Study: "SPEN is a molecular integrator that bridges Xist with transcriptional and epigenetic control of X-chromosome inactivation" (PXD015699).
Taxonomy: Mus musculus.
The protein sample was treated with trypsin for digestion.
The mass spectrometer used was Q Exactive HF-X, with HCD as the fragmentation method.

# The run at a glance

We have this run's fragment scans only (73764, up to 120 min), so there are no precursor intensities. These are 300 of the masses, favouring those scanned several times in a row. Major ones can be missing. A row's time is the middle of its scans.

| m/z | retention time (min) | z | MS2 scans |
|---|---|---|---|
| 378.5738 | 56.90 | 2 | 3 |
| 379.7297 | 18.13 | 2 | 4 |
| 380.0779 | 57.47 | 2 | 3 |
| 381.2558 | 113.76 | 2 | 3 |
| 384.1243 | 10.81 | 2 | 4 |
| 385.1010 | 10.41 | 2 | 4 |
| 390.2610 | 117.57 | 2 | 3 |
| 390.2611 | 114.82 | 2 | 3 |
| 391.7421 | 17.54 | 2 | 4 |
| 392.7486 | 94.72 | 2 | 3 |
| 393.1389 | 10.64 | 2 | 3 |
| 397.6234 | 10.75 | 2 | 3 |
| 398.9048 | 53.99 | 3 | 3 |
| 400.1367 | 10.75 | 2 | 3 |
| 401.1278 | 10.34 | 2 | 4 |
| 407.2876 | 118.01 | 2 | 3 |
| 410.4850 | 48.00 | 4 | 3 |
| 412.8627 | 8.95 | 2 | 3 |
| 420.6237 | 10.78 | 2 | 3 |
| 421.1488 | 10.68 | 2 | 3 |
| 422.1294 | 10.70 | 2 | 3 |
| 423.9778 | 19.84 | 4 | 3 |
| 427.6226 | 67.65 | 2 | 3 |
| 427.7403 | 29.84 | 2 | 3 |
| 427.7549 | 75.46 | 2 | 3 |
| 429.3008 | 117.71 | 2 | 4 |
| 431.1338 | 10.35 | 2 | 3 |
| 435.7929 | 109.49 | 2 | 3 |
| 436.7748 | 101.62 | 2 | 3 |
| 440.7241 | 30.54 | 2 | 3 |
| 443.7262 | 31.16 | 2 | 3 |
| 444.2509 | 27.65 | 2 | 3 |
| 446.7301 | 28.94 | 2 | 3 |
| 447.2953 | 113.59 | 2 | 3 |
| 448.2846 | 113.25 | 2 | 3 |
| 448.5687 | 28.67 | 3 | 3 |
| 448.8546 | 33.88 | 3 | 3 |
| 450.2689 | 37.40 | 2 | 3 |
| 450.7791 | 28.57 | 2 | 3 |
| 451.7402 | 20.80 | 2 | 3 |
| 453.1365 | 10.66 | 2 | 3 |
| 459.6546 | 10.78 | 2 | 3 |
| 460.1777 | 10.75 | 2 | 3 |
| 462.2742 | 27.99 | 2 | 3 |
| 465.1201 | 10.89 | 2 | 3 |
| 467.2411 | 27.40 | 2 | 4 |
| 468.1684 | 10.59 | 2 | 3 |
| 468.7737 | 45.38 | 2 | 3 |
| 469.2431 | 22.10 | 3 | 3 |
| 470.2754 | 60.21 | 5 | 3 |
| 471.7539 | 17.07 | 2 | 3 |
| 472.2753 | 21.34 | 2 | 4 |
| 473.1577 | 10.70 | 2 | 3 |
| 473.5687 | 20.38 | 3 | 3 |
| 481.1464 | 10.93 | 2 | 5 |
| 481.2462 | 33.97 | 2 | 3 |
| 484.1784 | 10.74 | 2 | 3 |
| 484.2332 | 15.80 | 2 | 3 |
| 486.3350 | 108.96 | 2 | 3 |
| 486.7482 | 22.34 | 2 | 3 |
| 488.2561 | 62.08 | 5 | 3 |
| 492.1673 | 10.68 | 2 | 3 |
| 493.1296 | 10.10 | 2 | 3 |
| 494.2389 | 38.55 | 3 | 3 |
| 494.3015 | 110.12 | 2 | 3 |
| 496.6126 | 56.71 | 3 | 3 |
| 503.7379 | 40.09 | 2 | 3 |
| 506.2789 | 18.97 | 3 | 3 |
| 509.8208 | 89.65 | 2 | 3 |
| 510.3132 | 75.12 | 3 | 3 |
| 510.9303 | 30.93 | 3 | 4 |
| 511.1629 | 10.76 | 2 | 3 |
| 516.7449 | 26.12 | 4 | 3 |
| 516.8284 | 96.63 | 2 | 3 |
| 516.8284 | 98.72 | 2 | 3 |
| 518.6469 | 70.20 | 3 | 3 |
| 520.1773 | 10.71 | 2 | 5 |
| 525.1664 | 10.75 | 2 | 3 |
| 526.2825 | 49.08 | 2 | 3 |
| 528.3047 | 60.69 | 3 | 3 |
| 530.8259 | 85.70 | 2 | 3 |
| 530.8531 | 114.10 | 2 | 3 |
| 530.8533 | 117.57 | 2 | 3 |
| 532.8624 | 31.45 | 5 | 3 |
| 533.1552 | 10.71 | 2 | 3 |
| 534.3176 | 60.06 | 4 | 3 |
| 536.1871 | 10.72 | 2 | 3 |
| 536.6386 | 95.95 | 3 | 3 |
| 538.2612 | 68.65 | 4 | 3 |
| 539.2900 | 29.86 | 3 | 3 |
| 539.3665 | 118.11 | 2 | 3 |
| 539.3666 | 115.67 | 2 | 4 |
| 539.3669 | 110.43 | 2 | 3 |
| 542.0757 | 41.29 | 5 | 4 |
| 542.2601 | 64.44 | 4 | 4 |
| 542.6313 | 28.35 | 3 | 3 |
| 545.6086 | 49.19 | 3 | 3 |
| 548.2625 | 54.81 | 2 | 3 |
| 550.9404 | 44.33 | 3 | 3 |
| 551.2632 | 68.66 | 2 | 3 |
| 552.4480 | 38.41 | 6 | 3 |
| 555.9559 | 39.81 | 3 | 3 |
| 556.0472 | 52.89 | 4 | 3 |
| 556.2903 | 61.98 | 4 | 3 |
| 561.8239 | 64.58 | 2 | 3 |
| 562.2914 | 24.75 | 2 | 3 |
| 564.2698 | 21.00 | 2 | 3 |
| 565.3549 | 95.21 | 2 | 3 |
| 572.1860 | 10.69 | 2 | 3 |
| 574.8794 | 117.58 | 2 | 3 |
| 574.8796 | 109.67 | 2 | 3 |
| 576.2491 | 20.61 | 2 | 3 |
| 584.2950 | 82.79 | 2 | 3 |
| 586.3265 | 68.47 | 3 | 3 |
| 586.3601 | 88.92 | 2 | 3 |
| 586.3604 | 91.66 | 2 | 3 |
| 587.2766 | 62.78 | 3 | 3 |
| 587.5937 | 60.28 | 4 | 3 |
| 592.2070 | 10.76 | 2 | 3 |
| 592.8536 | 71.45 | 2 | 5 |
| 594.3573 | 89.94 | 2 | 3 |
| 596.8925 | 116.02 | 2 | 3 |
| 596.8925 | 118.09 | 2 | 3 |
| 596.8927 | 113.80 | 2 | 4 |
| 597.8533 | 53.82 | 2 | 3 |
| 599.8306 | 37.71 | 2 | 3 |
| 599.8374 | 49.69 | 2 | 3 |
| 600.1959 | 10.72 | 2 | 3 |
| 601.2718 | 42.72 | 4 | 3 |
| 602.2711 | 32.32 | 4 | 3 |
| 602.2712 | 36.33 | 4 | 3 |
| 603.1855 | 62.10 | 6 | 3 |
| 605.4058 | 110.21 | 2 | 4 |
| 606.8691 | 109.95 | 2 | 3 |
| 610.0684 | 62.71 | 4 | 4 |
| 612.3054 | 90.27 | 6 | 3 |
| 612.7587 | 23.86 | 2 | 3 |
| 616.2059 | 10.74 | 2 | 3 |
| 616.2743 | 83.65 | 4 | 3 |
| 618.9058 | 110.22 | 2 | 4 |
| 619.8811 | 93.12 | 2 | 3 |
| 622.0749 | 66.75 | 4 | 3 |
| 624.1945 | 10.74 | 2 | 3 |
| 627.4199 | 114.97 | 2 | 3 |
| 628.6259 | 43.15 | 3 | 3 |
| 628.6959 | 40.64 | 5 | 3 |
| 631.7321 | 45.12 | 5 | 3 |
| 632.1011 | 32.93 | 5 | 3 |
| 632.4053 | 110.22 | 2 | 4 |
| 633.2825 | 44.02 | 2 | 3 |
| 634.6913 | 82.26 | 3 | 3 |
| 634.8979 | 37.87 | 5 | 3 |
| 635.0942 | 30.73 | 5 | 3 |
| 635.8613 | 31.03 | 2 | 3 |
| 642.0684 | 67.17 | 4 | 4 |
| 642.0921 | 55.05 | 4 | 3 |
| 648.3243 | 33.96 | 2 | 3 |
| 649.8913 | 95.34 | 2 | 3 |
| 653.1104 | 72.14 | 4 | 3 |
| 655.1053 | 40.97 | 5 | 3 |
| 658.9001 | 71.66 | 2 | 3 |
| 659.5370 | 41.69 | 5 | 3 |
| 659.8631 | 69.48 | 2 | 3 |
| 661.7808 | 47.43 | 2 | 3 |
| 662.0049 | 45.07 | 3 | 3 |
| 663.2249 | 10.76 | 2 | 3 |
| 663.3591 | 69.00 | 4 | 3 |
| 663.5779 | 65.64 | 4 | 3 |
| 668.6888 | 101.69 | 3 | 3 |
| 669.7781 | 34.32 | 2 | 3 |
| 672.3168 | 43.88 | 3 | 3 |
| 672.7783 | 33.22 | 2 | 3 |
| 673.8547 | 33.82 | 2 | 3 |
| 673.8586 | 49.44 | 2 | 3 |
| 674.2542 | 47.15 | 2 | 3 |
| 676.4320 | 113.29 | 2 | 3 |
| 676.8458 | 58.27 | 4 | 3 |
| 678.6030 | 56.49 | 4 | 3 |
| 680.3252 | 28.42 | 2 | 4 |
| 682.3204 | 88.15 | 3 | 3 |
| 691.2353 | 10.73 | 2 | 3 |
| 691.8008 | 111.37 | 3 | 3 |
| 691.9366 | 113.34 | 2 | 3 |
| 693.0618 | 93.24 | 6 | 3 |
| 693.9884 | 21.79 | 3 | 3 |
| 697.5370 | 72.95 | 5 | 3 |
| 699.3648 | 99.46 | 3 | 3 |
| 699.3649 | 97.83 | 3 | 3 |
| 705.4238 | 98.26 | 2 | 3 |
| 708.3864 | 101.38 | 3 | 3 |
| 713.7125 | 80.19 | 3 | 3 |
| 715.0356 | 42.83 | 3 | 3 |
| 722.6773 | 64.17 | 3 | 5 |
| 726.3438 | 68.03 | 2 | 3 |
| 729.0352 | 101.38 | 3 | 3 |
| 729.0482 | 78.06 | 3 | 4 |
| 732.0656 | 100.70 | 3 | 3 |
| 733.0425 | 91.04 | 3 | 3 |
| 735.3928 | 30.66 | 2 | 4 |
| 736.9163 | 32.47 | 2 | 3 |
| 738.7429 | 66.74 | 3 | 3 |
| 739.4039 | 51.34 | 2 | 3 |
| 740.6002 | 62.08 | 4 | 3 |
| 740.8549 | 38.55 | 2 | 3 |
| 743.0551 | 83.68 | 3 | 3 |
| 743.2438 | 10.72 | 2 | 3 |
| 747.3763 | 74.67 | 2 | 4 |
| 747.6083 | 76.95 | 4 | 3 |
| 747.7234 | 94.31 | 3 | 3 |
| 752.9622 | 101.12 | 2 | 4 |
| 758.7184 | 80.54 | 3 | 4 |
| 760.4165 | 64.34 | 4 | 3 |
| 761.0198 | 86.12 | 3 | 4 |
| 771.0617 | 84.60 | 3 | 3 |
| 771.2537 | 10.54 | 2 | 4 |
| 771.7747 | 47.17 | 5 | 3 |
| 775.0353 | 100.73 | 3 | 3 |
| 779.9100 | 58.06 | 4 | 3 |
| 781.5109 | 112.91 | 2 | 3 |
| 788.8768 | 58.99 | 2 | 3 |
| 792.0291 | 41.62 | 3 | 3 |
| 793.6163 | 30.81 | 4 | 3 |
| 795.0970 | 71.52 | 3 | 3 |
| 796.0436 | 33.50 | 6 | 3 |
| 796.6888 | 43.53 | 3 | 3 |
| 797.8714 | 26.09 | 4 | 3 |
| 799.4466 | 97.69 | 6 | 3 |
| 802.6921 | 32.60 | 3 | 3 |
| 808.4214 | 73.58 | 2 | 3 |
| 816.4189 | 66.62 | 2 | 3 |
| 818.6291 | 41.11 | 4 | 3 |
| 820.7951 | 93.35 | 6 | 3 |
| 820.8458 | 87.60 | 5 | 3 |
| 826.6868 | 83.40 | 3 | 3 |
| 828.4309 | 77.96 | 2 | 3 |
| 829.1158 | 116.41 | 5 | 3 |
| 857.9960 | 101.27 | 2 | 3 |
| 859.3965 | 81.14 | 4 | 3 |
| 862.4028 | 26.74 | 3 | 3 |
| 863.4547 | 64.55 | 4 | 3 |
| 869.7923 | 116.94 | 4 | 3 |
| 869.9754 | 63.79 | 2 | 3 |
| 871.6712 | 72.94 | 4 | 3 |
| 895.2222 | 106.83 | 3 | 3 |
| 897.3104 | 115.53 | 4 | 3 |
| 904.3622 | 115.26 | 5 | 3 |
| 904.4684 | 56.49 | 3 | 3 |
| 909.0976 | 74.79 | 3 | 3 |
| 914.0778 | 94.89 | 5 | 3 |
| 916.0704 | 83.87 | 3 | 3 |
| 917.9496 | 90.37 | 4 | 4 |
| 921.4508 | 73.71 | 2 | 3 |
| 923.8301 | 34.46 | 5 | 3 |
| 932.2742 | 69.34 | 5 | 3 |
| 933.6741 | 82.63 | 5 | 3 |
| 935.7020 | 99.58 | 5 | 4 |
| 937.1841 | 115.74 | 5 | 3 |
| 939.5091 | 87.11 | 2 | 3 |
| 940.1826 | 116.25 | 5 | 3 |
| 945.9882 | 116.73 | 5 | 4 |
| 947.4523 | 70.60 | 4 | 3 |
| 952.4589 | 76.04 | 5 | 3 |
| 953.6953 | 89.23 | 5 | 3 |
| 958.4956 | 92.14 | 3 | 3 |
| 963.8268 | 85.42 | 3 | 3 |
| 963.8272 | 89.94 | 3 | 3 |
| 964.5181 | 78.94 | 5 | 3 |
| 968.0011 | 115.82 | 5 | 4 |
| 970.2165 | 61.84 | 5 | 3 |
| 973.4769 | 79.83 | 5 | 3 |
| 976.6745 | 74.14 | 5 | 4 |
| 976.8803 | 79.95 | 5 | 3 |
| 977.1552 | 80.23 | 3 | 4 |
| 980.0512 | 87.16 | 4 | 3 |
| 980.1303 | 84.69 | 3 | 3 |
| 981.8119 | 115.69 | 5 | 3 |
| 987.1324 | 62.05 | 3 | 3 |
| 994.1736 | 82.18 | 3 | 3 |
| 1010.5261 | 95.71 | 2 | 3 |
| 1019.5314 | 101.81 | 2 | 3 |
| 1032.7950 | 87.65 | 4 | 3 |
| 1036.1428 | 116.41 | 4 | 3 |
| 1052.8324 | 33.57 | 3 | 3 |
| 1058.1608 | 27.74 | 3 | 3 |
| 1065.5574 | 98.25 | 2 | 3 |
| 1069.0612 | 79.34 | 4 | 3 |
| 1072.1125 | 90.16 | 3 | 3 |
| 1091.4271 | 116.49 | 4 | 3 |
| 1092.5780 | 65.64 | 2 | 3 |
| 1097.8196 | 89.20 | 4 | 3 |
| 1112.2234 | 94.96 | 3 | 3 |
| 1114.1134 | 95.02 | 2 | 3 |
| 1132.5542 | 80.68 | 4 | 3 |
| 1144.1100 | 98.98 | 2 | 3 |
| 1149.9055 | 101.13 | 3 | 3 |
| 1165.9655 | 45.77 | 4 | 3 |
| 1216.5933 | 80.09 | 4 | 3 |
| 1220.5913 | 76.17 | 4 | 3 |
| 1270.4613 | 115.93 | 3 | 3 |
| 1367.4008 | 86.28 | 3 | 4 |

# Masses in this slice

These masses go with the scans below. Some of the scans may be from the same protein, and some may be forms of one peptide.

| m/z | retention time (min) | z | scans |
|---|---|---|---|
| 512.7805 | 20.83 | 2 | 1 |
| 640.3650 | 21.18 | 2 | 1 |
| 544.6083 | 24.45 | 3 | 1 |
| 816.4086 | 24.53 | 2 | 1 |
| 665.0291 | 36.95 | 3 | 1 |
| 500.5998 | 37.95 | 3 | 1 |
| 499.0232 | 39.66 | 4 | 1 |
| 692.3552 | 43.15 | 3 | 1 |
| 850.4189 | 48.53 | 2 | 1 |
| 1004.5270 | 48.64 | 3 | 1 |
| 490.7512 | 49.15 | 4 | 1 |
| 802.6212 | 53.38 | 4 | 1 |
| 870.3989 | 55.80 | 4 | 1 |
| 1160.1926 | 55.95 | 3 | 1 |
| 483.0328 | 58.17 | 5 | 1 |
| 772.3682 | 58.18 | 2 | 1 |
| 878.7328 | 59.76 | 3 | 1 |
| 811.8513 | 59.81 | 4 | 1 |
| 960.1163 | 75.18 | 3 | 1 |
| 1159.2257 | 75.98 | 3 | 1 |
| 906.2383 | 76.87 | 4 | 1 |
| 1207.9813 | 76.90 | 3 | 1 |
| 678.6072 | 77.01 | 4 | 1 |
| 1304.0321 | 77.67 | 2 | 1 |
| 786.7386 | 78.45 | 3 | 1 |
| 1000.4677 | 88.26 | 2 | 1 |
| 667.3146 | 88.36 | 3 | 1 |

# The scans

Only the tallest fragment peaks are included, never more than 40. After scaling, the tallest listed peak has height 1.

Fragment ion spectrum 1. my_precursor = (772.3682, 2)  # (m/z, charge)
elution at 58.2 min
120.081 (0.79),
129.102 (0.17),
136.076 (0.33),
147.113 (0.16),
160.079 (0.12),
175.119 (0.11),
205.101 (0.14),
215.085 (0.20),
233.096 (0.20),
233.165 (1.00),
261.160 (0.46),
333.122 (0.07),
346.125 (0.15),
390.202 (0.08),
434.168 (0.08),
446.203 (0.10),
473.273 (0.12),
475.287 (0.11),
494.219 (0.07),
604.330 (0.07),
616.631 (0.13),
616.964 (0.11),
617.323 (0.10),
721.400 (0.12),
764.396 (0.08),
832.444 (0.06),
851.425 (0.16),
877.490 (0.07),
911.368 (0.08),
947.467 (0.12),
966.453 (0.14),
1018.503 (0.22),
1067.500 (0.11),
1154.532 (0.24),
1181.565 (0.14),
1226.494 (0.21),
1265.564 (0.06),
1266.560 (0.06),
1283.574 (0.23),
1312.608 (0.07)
Candidate sequences:
1. FLESTDSFNNELK (0.99)
Protein: SWI/SNF-related matrix-associated actin-dependent regulator of chromatin subfamily E member 1 (Smarce1, O54941)
Peak annotations: imm(F) 120.081, y1-H2O+ 129.102, y1+ 147.113, a2+ 233.165, b2+ 261.160, b3+ 390.202, y5+ 617.323, y6+ 764.396, y7+ 851.425, y8+ 966.453, y9+ 1067.500, y10+ 1154.532, y11-H2O+ 1265.564, y11-H2O+ M+1 1266.560, y11+ 1283.574
Another precursor seems to contribute: MTMYADEVESQLK [z=2] - b2+ 233.096, y4+ 475.287, y5+ 604.330, y7+ 832.444, y8+ 947.467, y9+ 1018.503, y10+ 1181.565, y11+ 1312.608

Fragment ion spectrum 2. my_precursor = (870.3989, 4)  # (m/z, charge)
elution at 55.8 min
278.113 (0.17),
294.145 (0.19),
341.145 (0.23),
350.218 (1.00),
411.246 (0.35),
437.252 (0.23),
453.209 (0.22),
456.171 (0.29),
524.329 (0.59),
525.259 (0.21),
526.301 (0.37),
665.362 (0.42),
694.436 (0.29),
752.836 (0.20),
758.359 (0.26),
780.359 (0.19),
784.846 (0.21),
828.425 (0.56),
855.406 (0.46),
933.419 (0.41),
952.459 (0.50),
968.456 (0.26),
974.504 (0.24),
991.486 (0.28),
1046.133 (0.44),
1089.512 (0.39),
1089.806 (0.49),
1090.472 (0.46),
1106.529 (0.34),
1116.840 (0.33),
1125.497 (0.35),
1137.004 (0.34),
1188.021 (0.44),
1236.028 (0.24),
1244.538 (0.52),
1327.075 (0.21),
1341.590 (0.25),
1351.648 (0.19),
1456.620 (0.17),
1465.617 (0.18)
Candidate sequences:
1. IVHSLDYYNTCEYPNE[Dehydrated]DEM[Oxidation]PNRCGIIHVR (0.10)
2. IVHSLDYYNTCEYPNEDE[Dehydrated]M[Oxidation]PNRCGIIHVR (0.10)
3. IVHSLDYYNTCE[Dehydrated]YPNEDEM[Oxidation]PNRCGIIHVR (0.10)
4. IVHSLDYYNTCEYPNED[Dehydrated]EM[Oxidation]PNRCGIIHVR (0.10)
The peaks do not settle the modification site.
Protein: Serrate RNA effector molecule homolog (Srrt, Q99MR6), if the peptide is right
Peak annotations under the best match: b3+ 350.218, y3+ 411.246, b4+ 437.252, int HSLD 453.209, y4+ 524.329, b6+ 665.362, y6+ 694.436, b7+ 828.425, b8+ 991.486, y19++ 1137.004, y21-NH3++ 1236.028, y21++ 1244.538, y24-NH3++ 1456.620

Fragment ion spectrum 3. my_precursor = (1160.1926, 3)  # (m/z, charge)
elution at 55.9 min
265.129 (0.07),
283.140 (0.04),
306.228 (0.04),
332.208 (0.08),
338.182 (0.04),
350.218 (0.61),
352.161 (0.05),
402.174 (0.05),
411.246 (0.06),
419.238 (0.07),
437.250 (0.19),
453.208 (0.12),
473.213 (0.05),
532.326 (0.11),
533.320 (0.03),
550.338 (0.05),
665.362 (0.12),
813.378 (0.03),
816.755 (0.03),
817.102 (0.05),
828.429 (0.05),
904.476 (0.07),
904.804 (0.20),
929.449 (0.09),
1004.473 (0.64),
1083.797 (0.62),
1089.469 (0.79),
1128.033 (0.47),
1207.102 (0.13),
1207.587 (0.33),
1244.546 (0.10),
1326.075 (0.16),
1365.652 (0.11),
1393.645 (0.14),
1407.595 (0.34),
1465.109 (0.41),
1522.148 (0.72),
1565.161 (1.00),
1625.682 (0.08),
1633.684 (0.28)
Candidate sequences:
1. IVHSLDYYNTCE[Dehydrated]YPNEDEM[Oxidation]PNRCGIIHVR (0.10)
2. IVHSLDYYNTCEYPNE[Dehydrated]DEM[Oxidation]PNRCGIIHVR (0.10)
3. IVHSLDYYNTCEYPNEDE[Dehydrated]M[Oxidation]PNRCGIIHVR (0.10)
4. IVHSLDYYNTCEYPNED[Dehydrated]EM[Oxidation]PNRCGIIHVR (0.10)
The peaks do not settle the modification site.
Protein: Serrate RNA effector molecule homolog (Srrt, Q99MR6), if the peptide is right
Peak annotations under the best match: b3-H2O+ 332.208, int HSL 338.182, b3+ 350.218, y3+ 411.246, b4-H2O+ 419.238, b4+ 437.250, int HSLD 453.208, b5-H2O+ 532.326, b5+ 550.338, b6+ 665.362, b7+ 828.429, y27+++ 1089.469, y21++ 1244.546, y22++ 1326.075, y23++ 1407.595, y24++ 1465.109, y26++ 1565.161, y27++ 1633.684

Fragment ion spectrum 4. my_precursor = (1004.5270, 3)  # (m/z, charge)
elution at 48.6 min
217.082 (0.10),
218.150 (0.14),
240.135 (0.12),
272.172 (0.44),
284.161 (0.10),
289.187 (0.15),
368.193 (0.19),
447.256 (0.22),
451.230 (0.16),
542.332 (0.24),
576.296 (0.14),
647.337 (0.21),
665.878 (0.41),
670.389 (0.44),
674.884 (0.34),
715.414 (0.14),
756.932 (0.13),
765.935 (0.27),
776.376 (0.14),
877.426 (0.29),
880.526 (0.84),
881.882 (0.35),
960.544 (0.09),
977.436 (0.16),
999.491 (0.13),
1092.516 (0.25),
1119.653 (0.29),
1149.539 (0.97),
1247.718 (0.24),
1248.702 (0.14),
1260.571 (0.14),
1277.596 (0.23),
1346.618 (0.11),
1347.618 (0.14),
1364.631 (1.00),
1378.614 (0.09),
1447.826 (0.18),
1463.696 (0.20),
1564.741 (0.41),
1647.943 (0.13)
Candidate sequences:
1. KGTGVVQPLPAAQTVTVSQGSQTEAESAAAK (0.99)
Protein: Polyhomeotic-like protein 1 (Phc1, Q64028)
Peak annotations: int ES 217.082, y2+ 218.150, int PAA 240.135, y3+ 289.187, int PAAQ 368.193, y5+ 447.256, b6+ 542.332, y6+ 576.296, y7+ 647.337, b14-H2O++ 665.878, b7+ 670.389, b14++ 674.884, b15-H2O++ 715.414, b16-H2O++ 765.935, y8+ 776.376, y9+ 877.426, b9+ 880.526, y11+ 1092.516, b12+ 1119.653, y12+ 1149.539, b13+ 1247.718, y13-NH3+ 1260.571, y13+ 1277.596, y14-H2O+ 1346.618, y14-H2O+ M+1 1347.618, y14+ 1364.631, b15+ 1447.826, y15+ 1463.696, y16+ 1564.741, b17+ 1647.943

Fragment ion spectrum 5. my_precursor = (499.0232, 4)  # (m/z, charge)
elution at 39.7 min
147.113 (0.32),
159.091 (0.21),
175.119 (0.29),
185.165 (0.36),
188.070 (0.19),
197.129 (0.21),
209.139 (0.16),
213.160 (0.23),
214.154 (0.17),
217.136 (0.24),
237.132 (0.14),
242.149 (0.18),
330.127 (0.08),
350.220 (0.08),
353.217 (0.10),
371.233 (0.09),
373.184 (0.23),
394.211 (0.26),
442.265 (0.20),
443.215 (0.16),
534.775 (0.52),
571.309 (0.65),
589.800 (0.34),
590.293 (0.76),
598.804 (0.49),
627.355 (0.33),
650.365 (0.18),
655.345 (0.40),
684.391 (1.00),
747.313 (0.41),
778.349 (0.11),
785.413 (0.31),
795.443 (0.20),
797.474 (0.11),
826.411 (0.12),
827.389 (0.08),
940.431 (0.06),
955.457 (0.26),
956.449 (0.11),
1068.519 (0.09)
Candidate sequences:
1. KLEAELLQIEERHQEK (0.99)
Protein: SWI/SNF-related matrix-associated actin-dependent regulator of chromatin subfamily E member 1 (Smarce1, O54941)
Peak annotations: y1+ 147.113, int LQ-CO 214.154, int LQ 242.149, int EAE 330.127, b3-H2O+ 353.217, b4+ 442.265, int LEAE 443.215, y8++ 534.775, b5+ 571.309, y9-H2O++ 589.800, y9-NH3++ 590.293, y9++ 598.804, y10++ 655.345, b6+ 684.391, b13++ 795.443, b7+ 797.474, y6+ 826.411, y7+ 955.457

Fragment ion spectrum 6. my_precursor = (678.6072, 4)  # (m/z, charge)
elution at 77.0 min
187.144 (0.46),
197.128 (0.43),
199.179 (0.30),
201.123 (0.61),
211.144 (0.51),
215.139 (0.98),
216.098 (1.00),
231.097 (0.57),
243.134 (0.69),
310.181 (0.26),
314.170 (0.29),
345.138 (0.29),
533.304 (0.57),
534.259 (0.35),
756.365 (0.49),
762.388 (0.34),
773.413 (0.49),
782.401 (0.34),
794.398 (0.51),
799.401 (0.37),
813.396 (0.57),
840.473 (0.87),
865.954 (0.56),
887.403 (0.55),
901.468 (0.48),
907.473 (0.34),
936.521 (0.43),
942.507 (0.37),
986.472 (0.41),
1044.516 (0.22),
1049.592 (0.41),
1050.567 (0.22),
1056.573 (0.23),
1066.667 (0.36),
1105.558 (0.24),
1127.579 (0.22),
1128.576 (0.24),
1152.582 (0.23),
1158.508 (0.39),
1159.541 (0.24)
Candidate sequences:
1. SQEIDGQALLLLKEEHLMSAMNIK (0.90)
Protein: Polyhomeotic-like protein 1 (Phc1, Q64028)
Peak annotations: b2+ 216.098, b3+ 345.138, y7+ 794.398, y8+ 907.473, y9+ 1044.516, y20++ 1127.579

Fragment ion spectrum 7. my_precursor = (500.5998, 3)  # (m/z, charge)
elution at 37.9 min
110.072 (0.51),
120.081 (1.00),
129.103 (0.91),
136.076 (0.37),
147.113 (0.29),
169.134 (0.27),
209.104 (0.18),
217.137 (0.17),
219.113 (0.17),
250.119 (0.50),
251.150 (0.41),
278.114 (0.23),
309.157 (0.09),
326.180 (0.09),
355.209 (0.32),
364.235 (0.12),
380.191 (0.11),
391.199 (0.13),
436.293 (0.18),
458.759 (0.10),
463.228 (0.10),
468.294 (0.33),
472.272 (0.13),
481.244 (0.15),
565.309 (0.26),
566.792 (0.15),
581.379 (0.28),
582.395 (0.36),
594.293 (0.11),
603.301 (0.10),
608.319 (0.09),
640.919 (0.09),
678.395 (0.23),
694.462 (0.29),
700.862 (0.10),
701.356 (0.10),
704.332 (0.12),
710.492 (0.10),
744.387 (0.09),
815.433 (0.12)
Candidate sequences:
1. VWDQVKASNPDLK (0.90)
Protein: SWI/SNF-related matrix-associated actin-dependent regulator of chromatin subfamily E member 1 (Smarce1, O54941)
Peak annotations: y1-H2O+ 129.103, y1+ 147.113, y4+ 472.272, y12++ 700.862, y7+ 744.387
Another precursor seems to contribute: LHETVDATSETHIYQVR [z=4] - b2+ 251.150, b3+ 380.191, b4+ 481.244, y4+ 565.309, y5+ 678.395

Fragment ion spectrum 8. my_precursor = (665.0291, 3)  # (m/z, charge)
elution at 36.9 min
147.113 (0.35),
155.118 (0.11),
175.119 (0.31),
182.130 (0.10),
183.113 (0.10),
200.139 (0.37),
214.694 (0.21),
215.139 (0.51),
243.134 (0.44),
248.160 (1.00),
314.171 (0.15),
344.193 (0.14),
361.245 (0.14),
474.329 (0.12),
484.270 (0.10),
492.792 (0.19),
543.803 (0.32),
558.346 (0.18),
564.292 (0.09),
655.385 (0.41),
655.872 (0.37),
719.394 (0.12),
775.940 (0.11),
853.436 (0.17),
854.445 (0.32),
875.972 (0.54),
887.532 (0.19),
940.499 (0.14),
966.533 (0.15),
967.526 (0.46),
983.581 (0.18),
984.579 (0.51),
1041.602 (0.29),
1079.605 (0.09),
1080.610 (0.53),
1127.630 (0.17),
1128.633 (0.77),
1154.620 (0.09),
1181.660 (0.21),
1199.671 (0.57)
Candidate sequences:
1. LEAELLQIEERHQEKK (0.90)
Protein: SWI/SNF-related matrix-associated actin-dependent regulator of chromatin subfamily E member 1 (Smarce1, O54941)
Peak annotations: y1+ 147.113, a2+ 215.139, b2+ 243.134, b3+ 314.171, y11++ 719.394, y12++ 775.940, y14++ 875.972, y15++ 940.499

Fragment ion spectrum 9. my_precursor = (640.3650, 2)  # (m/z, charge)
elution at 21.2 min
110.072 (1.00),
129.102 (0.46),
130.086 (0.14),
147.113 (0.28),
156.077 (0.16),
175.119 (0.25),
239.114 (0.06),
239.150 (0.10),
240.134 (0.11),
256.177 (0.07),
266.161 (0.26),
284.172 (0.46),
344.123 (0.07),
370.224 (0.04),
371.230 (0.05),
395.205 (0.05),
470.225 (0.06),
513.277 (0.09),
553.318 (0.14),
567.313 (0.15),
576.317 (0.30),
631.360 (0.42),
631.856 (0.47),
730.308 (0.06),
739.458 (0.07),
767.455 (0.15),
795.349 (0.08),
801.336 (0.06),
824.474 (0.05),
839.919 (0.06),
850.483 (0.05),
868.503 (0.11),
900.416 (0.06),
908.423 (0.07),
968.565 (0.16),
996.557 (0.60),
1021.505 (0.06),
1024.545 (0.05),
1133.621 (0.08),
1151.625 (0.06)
Candidate sequences:
1. VRNINGITQHK (0.99)
Protein: Serrate RNA effector molecule homolog (Srrt, Q99MR6)
Peak annotations: imm(H) 110.072, y1-H2O+ 129.102, y1-NH3+ 130.086, y1+ 147.113, b2-NH3+ 239.150, b2+ 256.177, y2-H2O+ 266.161, y2+ 284.172, b3+ 370.224, y3-NH3+ 395.205, y4+ 513.277, b10++ 567.313, precursor-H2O++ 631.360, precursor-NH3++ 631.856, a7+ 739.458, b7+ 767.455, b8-H2O+ 850.483, b8+ 868.503, a9+ 968.565, b9+ 996.557, y9+ 1024.545, b10+ 1133.621

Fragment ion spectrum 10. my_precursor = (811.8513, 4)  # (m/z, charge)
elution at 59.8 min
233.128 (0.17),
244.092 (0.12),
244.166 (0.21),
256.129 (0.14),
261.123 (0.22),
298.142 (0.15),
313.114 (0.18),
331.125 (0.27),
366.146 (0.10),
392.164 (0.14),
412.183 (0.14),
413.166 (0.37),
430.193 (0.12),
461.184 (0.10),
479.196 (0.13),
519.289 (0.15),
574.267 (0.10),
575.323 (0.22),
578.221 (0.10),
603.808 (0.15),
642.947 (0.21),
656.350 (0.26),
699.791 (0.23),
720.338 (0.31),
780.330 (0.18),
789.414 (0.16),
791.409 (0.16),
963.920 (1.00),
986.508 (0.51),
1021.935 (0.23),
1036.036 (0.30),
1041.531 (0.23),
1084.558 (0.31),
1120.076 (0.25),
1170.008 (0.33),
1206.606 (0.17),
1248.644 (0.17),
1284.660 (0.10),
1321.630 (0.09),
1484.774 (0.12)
Candidate sequences:
1. GEPYMSIQPAEDPDDYDDGFSMKHTATAR (0.90)
Protein: SWI/SNF-related matrix-associated actin-dependent regulator of chromatin subfamily E member 1 (Smarce1, O54941)
Peak annotations: a3+ 256.129, int PAE 298.142, int FSM 366.146, int PYM 392.164, int PAED 413.166, int PYMS 479.196, y5+ 519.289, b5+ 578.221, y11++ 603.808, y17+++ 642.947, y6+ 656.350, int PYMSIQ 720.338, y21+++ 780.330, y17++ 963.920, y21++ 1170.008, y11+ 1206.606, y12+ 1321.630

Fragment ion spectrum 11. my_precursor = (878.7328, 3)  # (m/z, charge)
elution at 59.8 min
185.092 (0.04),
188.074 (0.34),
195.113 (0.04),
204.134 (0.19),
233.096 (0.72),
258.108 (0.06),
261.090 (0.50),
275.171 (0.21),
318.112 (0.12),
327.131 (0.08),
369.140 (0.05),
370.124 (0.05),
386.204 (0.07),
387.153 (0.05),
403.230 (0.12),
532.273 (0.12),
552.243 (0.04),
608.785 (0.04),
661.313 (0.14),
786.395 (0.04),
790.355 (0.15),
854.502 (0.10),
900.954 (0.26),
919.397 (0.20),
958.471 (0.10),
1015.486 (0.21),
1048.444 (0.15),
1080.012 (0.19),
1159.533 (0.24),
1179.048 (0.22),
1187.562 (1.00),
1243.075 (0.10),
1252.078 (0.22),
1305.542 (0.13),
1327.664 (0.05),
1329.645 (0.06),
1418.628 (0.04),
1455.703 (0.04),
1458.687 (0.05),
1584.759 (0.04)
Candidate sequences:
1. MEGGTENDLRILEQEEEEEQAGK (0.99)
Protein: Serrate RNA effector molecule homolog (Srrt, Q99MR6)
Peak annotations: y2+ 204.134, a2+ 233.096, int EQ 258.108, b2+ 261.090, y3+ 275.171, b3+ 318.112, int EQE-H2O 369.140, y4-NH3+ 386.204, int EQE 387.153, y4+ 403.230, y5+ 532.273, b10++ 552.243, b11++ 608.785, y6+ 661.313, y7+ 790.355, y15++ 900.954, y8+ 919.397, y16++ 958.471, y17++ 1015.486, y9+ 1048.444, y18++ 1080.012, y21-NH3++ 1179.048, y21++ 1187.562, y22-H2O++ 1243.075, y22++ 1252.078, y11+ 1305.542, b12+ 1329.645, y12+ 1418.628, b13+ 1458.687

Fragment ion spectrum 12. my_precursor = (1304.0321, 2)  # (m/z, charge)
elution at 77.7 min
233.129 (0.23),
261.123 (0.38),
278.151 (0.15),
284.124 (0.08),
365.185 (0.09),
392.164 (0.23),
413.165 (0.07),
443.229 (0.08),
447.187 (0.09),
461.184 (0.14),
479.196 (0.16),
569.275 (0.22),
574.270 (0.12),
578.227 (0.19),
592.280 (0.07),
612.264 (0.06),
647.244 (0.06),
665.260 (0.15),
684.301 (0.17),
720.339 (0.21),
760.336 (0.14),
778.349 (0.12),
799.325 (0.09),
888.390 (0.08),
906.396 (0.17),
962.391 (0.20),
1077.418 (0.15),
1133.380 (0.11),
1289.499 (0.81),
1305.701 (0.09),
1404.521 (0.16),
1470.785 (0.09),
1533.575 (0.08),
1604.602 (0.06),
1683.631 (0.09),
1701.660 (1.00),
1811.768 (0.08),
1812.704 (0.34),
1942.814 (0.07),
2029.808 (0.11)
Relative to scan 10, this peptide measures about 637.33 Da lighter. Shared peaks include scan 10's b5+. Shifted by that mass: scan 10's y11+ to 569.275 (y5+ here), y12+ to 684.301 (y6+ here).
Candidate sequences:
1. GEPYMSIQPAEDPDDYDDGFSMK (0.99)
Protein: SWI/SNF-related matrix-associated actin-dependent regulator of chromatin subfamily E member 1 (Smarce1, O54941)
Peak annotations: y2-NH3+ 261.123, y2+ 278.151, b3+ 284.124, y3+ 365.185, int PYM 392.164, int PAED 413.165, b4+ 447.187, int PYMS 479.196, y5+ 569.275, b5+ 578.227, int PYMSI 592.280, b6-H2O+ 647.244, b6+ 665.260, y6+ 684.301, int PYMSIQ 720.339, b7-H2O+ 760.336, b7+ 778.349, y7+ 799.325, b8-H2O+ 888.390, b8+ 906.396, y8+ 962.391, y9+ 1077.418, y11+ 1289.499, y12+ 1404.521, y13+ 1533.575, y14+ 1604.602, y15-H2O+ 1683.631, y15+ 1701.660, y16-NH3+ 1812.704, y17+ 1942.814

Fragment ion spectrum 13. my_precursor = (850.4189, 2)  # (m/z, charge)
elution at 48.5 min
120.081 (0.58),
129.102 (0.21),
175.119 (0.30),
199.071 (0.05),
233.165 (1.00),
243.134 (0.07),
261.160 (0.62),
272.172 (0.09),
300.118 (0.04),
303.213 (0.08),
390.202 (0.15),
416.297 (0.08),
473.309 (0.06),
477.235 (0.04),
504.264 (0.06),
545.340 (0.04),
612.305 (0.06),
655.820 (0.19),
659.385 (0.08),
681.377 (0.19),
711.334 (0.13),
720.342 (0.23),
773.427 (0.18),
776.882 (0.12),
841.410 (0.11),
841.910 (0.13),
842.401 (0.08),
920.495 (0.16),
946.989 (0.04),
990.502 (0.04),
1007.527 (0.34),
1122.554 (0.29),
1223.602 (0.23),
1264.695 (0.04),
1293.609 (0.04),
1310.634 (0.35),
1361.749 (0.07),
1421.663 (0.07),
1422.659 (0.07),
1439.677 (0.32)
Compared with scan 1, the neutral mass is about 156.10 Da heavier. Shared peaks include scan 1's b2+ and b3+. Shifted by that mass: scan 1's y1+ to 303.213 (y2+ here), y5+ to 773.427 (y6+ here), y6+ to 920.495 (y7+ here), y7+ to 1007.527 (y8+ here), y8+ to 1122.554 (y9+ here).
Candidate sequences:
1. FLESTDSFNNELKR (0.99)
Protein: SWI/SNF-related matrix-associated actin-dependent regulator of chromatin subfamily E member 1 (Smarce1, O54941)
Peak annotations: imm(F) 120.081, y1+ 175.119, a2+ 233.165, int LE 243.134, b2+ 261.160, y2+ 303.213, b3+ 390.202, y3+ 416.297, b4+ 477.235, y8++ 504.264, y4+ 545.340, y10++ 612.305, y11++ 655.820, y5+ 659.385, y12-H2O++ 711.334, y12++ 720.342, y6+ 773.427, y13++ 776.882, precursor-H2O++ 841.410, precursor-NH3++ 841.910, y7+ 920.495, y8-NH3+ 990.502, y8+ 1007.527, y9+ 1122.554, y10+ 1223.602, y11-NH3+ 1293.609, y11+ 1310.634, y12-H2O+ 1421.663, y12-NH3+ 1422.659, y12+ 1439.677

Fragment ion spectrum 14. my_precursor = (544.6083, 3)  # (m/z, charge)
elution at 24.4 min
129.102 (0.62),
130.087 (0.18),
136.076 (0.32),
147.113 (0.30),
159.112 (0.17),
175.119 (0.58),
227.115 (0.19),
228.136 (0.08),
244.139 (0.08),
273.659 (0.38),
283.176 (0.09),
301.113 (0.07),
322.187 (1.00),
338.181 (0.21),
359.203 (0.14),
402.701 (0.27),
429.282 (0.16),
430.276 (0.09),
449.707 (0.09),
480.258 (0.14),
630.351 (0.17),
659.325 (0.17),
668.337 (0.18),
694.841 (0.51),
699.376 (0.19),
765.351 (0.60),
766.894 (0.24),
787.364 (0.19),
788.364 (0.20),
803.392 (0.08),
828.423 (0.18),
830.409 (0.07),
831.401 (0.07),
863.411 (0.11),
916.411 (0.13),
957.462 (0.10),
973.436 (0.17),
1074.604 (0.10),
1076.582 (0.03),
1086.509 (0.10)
Candidate sequences:
1. SRAEAALEEESRQR (0.99)
Protein: SWI/SNF-related matrix-associated actin-dependent regulator of chromatin subfamily E member 1 (Smarce1, O54941)
Peak annotations: y1+ 175.119, b2-NH3+ 227.115, b2+ 244.139, y4++ 273.659, y5++ 338.181, y6++ 402.701, y11++ 659.325, y12++ 694.841, b7+ 699.376, y6-NH3+ 787.364, b8+ 828.423, y7-NH3+ 916.411, b9+ 957.462, b10+ 1086.509

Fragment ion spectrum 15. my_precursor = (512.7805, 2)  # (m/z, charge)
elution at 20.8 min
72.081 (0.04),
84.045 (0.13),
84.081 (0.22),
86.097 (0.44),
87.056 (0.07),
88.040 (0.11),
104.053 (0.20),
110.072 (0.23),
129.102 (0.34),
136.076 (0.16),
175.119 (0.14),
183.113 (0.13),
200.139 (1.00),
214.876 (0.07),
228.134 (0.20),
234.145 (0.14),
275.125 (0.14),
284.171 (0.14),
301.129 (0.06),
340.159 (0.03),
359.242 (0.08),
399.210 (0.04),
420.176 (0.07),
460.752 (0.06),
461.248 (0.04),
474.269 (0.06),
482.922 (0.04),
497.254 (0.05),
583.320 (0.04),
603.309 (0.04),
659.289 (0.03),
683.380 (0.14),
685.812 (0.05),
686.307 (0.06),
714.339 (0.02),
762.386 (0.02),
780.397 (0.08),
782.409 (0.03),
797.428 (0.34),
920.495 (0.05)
Candidate sequences:
1. NINGITQHK (0.90)
Protein: Serrate RNA effector molecule homolog (Srrt, Q99MR6)
Peak annotations: imm(Q-NH3) 84.045, imm(K-NH3) 84.081, imm(L/I) 86.097, a1+ 87.056, imm(H) 110.072, y1-H2O+ 129.102, a2+ 200.139, b2+ 228.134, y2+ 284.171, y7++ 399.210, y6+ 683.380, y7-NH3+ 780.397, y7+ 797.428

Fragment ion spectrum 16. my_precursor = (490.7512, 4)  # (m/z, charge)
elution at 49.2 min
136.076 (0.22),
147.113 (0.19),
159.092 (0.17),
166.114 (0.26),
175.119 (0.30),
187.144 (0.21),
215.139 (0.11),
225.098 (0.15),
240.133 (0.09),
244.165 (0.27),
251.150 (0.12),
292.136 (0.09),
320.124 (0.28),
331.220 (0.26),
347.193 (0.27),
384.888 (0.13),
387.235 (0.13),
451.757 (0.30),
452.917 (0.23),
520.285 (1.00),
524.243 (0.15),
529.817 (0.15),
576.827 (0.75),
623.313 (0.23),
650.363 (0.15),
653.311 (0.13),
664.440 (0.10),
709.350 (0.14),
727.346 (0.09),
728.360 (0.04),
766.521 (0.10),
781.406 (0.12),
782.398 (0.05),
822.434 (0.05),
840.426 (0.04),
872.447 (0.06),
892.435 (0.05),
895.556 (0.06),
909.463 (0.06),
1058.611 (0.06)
Candidate sequences:
1. ISHGEVLEWQKTFEEK (0.90)
Protein: Serrate RNA effector molecule homolog (Srrt, Q99MR6)
Peak annotations: y1+ 147.113, imm(W) 159.092, b5+ 524.243, b6+ 623.313, y5+ 653.311, y6+ 781.406, y7-NH3+ 892.435, y7+ 909.463

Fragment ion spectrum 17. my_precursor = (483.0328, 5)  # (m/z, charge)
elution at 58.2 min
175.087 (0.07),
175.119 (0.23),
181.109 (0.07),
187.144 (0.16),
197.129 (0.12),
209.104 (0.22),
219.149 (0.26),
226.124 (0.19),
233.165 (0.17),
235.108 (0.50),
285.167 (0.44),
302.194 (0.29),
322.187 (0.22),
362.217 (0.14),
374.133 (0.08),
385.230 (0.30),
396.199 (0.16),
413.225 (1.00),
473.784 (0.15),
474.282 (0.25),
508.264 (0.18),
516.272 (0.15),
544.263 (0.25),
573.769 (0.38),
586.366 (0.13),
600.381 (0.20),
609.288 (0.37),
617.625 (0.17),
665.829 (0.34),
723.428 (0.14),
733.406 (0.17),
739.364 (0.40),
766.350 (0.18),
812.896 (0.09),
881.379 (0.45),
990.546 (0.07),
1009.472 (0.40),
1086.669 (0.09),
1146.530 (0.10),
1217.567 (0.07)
Candidate sequences:
1. RQQMQDFFLAHKDEEWFR (0.99)
Protein: Serrate RNA effector molecule homolog (Srrt, Q99MR6)
Peak annotations: y1+ 175.119, int AH-CO 181.109, int AH 209.104, b2+ 285.167, y2+ 322.187, a3+ 385.230, b3-NH3+ 396.199, b3+ 413.225, y3+ 508.264, a4+ 516.272, b4+ 544.263, y8++ 573.769, y9++ 609.288, y10++ 665.829, y11++ 739.364, y5+ 766.350, y12++ 812.896, y6+ 881.379, y7+ 1009.472, y8+ 1146.530, y9+ 1217.567

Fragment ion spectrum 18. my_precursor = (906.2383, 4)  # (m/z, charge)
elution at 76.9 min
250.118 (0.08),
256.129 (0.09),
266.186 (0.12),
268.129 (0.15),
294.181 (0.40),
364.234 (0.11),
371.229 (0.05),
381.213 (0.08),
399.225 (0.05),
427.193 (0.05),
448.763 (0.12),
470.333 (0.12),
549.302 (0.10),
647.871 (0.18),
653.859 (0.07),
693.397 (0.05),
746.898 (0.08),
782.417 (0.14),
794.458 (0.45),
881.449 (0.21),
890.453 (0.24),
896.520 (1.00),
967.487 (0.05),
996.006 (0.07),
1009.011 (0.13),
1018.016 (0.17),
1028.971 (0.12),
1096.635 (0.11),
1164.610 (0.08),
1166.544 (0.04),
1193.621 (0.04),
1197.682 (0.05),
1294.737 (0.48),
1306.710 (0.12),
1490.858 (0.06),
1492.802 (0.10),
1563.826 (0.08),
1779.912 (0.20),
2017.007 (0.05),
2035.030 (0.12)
Candidate sequences:
1. LIHTLDDRTQLWASEPGTPPVPTSLPSQNPILK (0.90)
Protein: Serrate RNA effector molecule homolog (Srrt, Q99MR6)
Peak annotations: int PGT 256.129, int PPV 294.181, b3+ 364.234, int PTSL 399.225, int PSQN 427.193, y8++ 448.763, y4+ 470.333, int PGTPPV 549.302, y12++ 647.871, b11++ 653.859, b6+ 693.397, b12++ 746.898, b13++ 782.417, y15++ 794.458, b15-H2O++ 881.449, b15++ 890.453, y8+ 896.520, b17++ 967.487, b18-H2O++ 1009.011, b18++ 1018.016, y10+ 1096.635, b21++ 1164.610, b10+ 1193.621, y11+ 1197.682, y12+ 1294.737, b11+ 1306.710, y14+ 1490.858, b12+ 1492.802, b13+ 1563.826, b15+ 1779.912, b18-H2O+ 2017.007, b18+ 2035.030

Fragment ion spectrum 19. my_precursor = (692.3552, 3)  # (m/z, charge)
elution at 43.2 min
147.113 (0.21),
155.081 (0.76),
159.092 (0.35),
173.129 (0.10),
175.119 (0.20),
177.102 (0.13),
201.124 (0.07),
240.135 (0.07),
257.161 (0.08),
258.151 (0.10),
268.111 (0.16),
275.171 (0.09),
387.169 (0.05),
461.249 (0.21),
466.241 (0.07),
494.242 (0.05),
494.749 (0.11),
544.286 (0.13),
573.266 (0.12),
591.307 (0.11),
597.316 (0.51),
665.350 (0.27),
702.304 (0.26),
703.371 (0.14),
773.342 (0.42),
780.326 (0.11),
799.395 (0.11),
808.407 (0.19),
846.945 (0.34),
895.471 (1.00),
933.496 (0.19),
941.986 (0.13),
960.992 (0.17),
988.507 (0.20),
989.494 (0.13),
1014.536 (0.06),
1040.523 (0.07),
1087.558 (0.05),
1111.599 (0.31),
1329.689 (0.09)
Candidate sequences:
1. GPMPPNRISHGEVLEWQK (0.99)
Protein: Serrate RNA effector molecule homolog (Srrt, Q99MR6)
Peak annotations: y1+ 147.113, b2+ 155.081, imm(W) 159.092, int IS-CO 173.129, int IS 201.124, y2-H2O+ 257.161, b3-H2O+ 268.111, y2+ 275.171, y3+ 461.249, y7++ 466.241, y4-NH3+ 573.266, y15+++ 597.316, y5+ 703.371, b15-NH3++ 799.395, y14++ 846.945, y15++ 895.471, y16++ 960.992, y8+ 988.507, b10+ 1087.558

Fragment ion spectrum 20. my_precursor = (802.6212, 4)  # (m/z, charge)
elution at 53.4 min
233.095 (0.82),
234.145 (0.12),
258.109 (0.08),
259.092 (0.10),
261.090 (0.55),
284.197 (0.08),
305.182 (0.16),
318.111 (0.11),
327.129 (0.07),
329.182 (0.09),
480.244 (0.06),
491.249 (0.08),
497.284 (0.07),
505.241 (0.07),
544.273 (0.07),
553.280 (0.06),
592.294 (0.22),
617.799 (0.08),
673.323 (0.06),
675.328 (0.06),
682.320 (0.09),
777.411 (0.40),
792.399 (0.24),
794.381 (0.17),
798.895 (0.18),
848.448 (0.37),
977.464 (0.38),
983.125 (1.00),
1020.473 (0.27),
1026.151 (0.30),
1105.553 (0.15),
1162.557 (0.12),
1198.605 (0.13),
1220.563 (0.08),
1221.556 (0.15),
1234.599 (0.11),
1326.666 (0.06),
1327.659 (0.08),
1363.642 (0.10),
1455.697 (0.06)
Against scan 11, the neutral mass is about 573.28 Da heavier. Shared peaks include scan 11's b2+ and b3+. Shifted by that mass: scan 11's y2+ to 777.411 (y8+ here), y3+ to 848.448 (y9+ here), y5+ to 1105.553 (y11+ here), y6+ to 1234.599 (y12+ here), y7+ to 1363.642 (y13+ here).
Candidate sequences:
1. MEGGTENDLRILEQEEEEEQAGKTGEASK (0.90)
Protein: Serrate RNA effector molecule homolog (Srrt, Q99MR6)
Peak annotations: a2+ 233.095, y2+ 234.145, int EQ 258.109, int EE 259.092, b2+ 261.090, y3+ 305.182, b3+ 318.111, y10-NH3++ 480.244, y5+ 491.249, y11-H2O++ 544.273, y11++ 553.280, y6+ 592.294, y12++ 617.799, y13-H2O++ 673.323, y13++ 682.320, y8+ 777.411, y9+ 848.448, y27+++ 983.125, y28+++ 1026.151, y11+ 1105.553, y12+ 1234.599, y13+ 1363.642

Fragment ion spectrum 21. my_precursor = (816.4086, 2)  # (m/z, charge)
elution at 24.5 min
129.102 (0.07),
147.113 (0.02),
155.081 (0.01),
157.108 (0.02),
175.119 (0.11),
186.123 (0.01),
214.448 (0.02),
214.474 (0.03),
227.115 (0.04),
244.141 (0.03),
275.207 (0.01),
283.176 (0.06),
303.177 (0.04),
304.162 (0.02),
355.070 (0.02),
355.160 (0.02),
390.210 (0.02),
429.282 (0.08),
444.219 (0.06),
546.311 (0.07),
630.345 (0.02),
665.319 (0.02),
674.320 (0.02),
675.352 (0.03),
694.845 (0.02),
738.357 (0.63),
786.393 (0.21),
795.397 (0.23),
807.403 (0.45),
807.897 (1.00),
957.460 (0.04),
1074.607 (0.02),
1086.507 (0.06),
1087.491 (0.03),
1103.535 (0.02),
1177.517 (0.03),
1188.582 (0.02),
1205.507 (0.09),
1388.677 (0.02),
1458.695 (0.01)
Same neutral mass as scan 14, in a different charge state and at about the same time. Shared peaks include scan 14's b2+, b9+, b10+, y1+ and y12++.
Candidate sequences:
1. SRAEAALEEESRQR (0.90)
Protein: SWI/SNF-related matrix-associated actin-dependent regulator of chromatin subfamily E member 1 (Smarce1, O54941)
Peak annotations: y1-H2O+ 157.108, y1+ 175.119, b2-NH3+ 227.115, b2+ 244.141, y2+ 303.177, b4+ 444.219, y4+ 546.311, b12++ 665.319, y5+ 675.352, y12++ 694.845, y6-H2O+ 786.393, precursor-H2O++ 807.403, precursor-NH3++ 807.897, b9+ 957.460, b10+ 1086.507, y10+ 1188.582, y12+ 1388.677

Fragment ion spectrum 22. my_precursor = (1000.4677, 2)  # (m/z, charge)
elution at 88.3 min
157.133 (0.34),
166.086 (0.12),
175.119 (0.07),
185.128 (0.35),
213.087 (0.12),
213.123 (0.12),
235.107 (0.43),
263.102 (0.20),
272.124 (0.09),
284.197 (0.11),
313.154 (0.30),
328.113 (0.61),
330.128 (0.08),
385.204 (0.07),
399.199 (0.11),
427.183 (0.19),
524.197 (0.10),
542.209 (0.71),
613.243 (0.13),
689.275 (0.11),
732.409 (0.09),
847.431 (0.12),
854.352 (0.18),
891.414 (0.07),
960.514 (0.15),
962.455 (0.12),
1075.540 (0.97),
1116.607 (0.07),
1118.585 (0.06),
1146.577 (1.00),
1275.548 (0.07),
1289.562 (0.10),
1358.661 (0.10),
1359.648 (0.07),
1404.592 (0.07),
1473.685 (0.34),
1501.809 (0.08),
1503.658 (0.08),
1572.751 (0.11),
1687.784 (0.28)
Candidate sequences:
1. AIVEYRDLDAPDDVDFF (0.99)
Protein: Serrate RNA effector molecule homolog (Srrt, Q99MR6)
Peak annotations: a2+ 157.133, y1+ 166.086, b2+ 185.128, int PD 213.087, int DF-CO 235.107, int DF 263.102, b3+ 284.197, y2+ 313.154, int PDD 328.113, int DDV 330.128, int PDDV 427.183, int PDDVD 542.209, int PDDVDF 689.275, b6+ 732.409, b7+ 847.431, y7+ 854.352, b8+ 960.514, b9+ 1075.540, a10+ 1118.585, b10+ 1146.577, b12+ 1358.661, b13+ 1473.685, b14+ 1572.751, b15+ 1687.784

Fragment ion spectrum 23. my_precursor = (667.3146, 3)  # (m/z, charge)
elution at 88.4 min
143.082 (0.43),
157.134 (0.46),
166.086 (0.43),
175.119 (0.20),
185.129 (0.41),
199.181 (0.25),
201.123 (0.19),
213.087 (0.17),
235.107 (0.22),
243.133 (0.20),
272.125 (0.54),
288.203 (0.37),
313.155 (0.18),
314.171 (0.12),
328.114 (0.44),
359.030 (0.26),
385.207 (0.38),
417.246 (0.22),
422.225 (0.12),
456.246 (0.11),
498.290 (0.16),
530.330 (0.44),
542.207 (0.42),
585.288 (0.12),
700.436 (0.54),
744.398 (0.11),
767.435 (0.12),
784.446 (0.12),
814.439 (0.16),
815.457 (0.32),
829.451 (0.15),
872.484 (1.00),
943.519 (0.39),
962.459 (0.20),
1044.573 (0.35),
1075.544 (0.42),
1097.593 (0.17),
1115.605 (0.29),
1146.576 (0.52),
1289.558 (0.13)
Same neutral mass as scan 22, at another charge and at about the same time. The peaks in common include scan 22's b2+, b9+, b10+, y1+ and y2+.
Candidate sequences:
1. AIVEYRDLDAPDDVDFF (0.90)
Protein: Serrate RNA effector molecule homolog (Srrt, Q99MR6)
Peak annotations: a2+ 157.134, y1+ 166.086, b2+ 185.129, y2+ 313.155, int PDD 328.114, int PDDVD 542.207, b9+ 1075.544, b10+ 1146.576
Another precursor seems to contribute: AAELIANSLATAGDGLIELR [z=3] - b2+ 143.082, y1+ 175.119, b3+ 272.125, y2+ 288.203, b4+ 385.207, y3+ 417.246, b5+ 498.290, y4+ 530.330, y6+ 700.436, y7+ 815.457, y8+ 872.484, y9+ 943.519, y10+ 1044.573, y11+ 1115.605

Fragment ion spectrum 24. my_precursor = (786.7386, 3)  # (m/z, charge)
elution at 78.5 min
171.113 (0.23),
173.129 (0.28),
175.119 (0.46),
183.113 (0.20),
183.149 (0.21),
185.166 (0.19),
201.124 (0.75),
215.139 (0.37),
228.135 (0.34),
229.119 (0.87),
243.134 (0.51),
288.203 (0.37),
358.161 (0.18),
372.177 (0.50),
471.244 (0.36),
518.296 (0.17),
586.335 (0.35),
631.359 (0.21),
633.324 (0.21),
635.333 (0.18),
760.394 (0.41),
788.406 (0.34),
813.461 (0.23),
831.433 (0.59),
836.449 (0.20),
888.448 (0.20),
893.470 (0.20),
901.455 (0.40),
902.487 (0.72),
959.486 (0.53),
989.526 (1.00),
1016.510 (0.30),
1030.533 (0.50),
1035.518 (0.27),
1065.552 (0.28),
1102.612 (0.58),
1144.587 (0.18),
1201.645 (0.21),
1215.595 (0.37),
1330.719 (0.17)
Candidate sequences:
1. VEVDMEKIAAEIAQAEEQARK (0.90)
Protein: SWI/SNF-related matrix-associated actin-dependent regulator of chromatin subfamily E member 1 (Smarce1, O54941)
Peak annotations: a2+ 201.124, b2+ 229.119, y8-H2O++ 471.244, y5+ 631.359, y6+ 760.394, y7+ 831.433, y8+ 959.486, y9+ 1030.533, y19++ 1065.552, b11+ 1215.595
Another precursor seems to contribute: IEEVLSGVLDTELR [z=2] - y1+ 175.119, b2+ 243.134, y2+ 288.203, b3+ 372.177, y4+ 518.296, y5+ 633.324, y9+ 989.526, y10+ 1102.612, y12+ 1330.719

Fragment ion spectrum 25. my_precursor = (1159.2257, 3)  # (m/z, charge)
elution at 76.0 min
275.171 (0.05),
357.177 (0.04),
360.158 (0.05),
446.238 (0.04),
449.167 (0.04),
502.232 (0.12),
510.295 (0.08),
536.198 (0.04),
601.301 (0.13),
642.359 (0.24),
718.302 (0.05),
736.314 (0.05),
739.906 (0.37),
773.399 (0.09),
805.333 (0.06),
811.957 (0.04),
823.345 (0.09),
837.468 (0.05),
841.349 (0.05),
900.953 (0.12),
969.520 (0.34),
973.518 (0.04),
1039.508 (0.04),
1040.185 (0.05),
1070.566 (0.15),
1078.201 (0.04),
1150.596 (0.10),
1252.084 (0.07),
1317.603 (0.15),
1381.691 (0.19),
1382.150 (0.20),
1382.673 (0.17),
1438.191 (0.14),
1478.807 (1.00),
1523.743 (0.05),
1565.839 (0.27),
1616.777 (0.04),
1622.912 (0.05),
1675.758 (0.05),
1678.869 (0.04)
Compared with scan 11, the neutral mass is about 841.48 Da heavier. Shared peaks include scan 11's y3+, y15++ and y22++.
Candidate sequences:
1. MLDAAVIKMEGGTENDLRILEQEEEEEQAGK (0.90)
Protein: Serrate RNA effector molecule homolog (Srrt, Q99MR6)
Peak annotations: y3+ 275.171, int DAAV 357.177, b3+ 360.158, b5+ 502.232, b6+ 601.301, y15++ 900.953, b9+ 973.518, y28+++ 1039.508, b21++ 1150.596, y22++ 1252.084, y23++ 1317.603, y25++ 1438.191, b16+ 1675.758
Another precursor seems to contribute: ESSYSSLSPPTLTPVMPVNAGGK [z=2] - y5+ 446.238, y7+ 642.359, y8+ 773.399, y10+ 969.520, y11+ 1070.566, y15+ 1478.807, y16+ 1565.839

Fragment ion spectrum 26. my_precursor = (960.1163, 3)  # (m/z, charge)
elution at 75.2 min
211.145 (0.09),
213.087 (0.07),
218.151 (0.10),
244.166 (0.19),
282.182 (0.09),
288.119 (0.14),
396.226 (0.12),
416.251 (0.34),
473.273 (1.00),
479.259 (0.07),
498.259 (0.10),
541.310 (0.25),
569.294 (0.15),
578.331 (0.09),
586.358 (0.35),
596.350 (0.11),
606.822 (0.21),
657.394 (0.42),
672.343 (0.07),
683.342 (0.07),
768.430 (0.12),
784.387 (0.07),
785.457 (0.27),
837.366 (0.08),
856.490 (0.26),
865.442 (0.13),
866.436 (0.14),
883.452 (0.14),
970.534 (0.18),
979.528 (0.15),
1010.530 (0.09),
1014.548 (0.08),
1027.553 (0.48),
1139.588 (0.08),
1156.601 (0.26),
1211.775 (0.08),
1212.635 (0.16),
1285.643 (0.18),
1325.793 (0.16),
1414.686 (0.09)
Candidate sequences: no peptide assigned

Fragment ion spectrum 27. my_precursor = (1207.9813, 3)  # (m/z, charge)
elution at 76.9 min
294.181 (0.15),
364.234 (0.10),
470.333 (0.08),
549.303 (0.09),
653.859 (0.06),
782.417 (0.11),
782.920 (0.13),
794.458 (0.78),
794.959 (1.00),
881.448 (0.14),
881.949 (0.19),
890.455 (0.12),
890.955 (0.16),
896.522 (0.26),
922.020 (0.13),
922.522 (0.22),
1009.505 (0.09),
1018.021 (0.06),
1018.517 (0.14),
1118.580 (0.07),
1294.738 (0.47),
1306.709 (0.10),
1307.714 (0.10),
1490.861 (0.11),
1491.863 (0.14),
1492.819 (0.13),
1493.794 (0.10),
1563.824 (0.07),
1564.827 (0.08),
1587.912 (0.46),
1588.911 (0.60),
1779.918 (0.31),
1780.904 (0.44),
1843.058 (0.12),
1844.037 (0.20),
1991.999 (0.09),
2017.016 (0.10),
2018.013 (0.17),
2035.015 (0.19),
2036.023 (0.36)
Same neutral mass as scan 18, at another charge and at about the same time. Recurring here: that scan's b15++, b18+, b18++, y4+, y8+, y12+, y14+ and y15++.
Candidate sequences:
1. LIHTLDDRTQLWASEPGTPPVPTSLPSQNPILK (0.90)
Protein: Serrate RNA effector molecule homolog (Srrt, Q99MR6)
Peak annotations: int PPV 294.181, b3+ 364.234, y4+ 470.333, int PGTPPV 549.303, b11++ 653.859, b13++ 782.417, b13++ M+1 782.920, y15++ 794.458, y15++ M+1 794.959, b15-H2O++ 881.448, b15-NH3++ 881.949, b15++ 890.455, b15++ M+1 890.955, y8+ 896.522, y18++ 922.020, y18++ M+1 922.522, b18-NH3++ 1009.505, b18++ 1018.021, b18++ M+1 1018.517, y12+ 1294.738, b11+ 1306.709, b11+ M+1 1307.714, y14+ 1490.861, y14+ M+1 1491.863, b13+ 1563.824, b13+ M+1 1564.827, y15+ 1587.912, y15+ M+1 1588.911, b15+ 1779.918, b18-H2O+ 2017.016, b18-NH3+ 2018.013, b18+ 2035.015, b18+ M+1 2036.023

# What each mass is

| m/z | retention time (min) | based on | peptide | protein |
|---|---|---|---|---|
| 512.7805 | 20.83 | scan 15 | NINGITQHK | Srrt |
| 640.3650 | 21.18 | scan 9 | VRNINGITQHK | Srrt |
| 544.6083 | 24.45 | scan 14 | SRAEAALEEESRQR | Smarce1 |
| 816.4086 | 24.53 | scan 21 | SRAEAALEEESRQR | Smarce1 |
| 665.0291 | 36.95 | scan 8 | LEAELLQIEERHQEKK | Smarce1 |
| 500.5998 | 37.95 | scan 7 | VWDQVKASNPDLK | Smarce1 |
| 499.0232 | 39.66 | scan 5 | KLEAELLQIEERHQEK | Smarce1 |
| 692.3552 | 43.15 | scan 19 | GPMPPNRISHGEVLEWQK | Srrt |
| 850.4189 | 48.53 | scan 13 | FLESTDSFNNELKR | Smarce1 |
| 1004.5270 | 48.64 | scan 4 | KGTGVVQPLPAAQTVTVSQGSQTEAESAAAK | Phc1 |
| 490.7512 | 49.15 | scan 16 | ISHGEVLEWQKTFEEK | Srrt |
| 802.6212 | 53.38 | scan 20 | MEGGTENDLRILEQEEEEEQAGKTGEASK | Srrt |
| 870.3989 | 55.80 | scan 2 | IVHSLDYYNTCEYPNE[Dehydrated]DEM[Oxidation]PNRCGIIHVR (only a guess) | Srrt, if the peptide is right |
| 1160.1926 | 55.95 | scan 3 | IVHSLDYYNTCE[Dehydrated]YPNEDEM[Oxidation]PNRCGIIHVR (only a guess) | Srrt, if the peptide is right |
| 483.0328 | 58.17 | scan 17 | RQQMQDFFLAHKDEEWFR | Srrt |
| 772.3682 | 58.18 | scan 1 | FLESTDSFNNELK | Smarce1 |
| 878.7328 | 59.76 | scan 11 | MEGGTENDLRILEQEEEEEQAGK | Srrt |
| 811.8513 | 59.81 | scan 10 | GEPYMSIQPAEDPDDYDDGFSMKHTATAR | Smarce1 |
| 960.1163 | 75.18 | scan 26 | unknown | - |
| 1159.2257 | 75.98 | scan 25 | MLDAAVIKMEGGTENDLRILEQEEEEEQAGK | Srrt |
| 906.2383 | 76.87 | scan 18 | LIHTLDDRTQLWASEPGTPPVPTSLPSQNPILK | Srrt |
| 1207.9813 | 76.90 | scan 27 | LIHTLDDRTQLWASEPGTPPVPTSLPSQNPILK | Srrt |
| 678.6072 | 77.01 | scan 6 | SQEIDGQALLLLKEEHLMSAMNIK | Phc1 |
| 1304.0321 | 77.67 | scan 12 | GEPYMSIQPAEDPDDYDDGFSMK | Smarce1 |
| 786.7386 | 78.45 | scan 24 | VEVDMEKIAAEIAQAEEQARK | Smarce1 |
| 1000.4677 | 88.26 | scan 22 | AIVEYRDLDAPDDVDFF | Srrt |
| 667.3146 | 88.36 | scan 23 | AIVEYRDLDAPDDVDFF | Srrt |

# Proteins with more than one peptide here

- Scans 1, 5, 7, 8, 10, 12, 13, 14, 21 and 24: 9 peptides of SWI/SNF-related matrix-associated actin-dependent regulator of chromatin subfamily E member 1 (Smarce1, O54941). These scans cover residues 80-92, 147-160, 167-195, 240-256, 259-272 and 278-298 of its 411 residues.
- Scans 4 and 6: 2 peptides of Polyhomeotic-like protein 1 (Phc1, Q64028). These scans cover residues 307-337 and 970-993 of its 1010 residues.
- Scans 9, 11, 15, 16, 17, 18, 19, 20, 22, 23, 25 and 27: 10 peptides of Serrate RNA effector molecule homolog (Srrt, Q99MR6). These scans cover residues 181-198, 249-285, 503-513, 526-558, 646-668 and 859-875 of its 875 residues. Scans 2 and 3 may belong here too.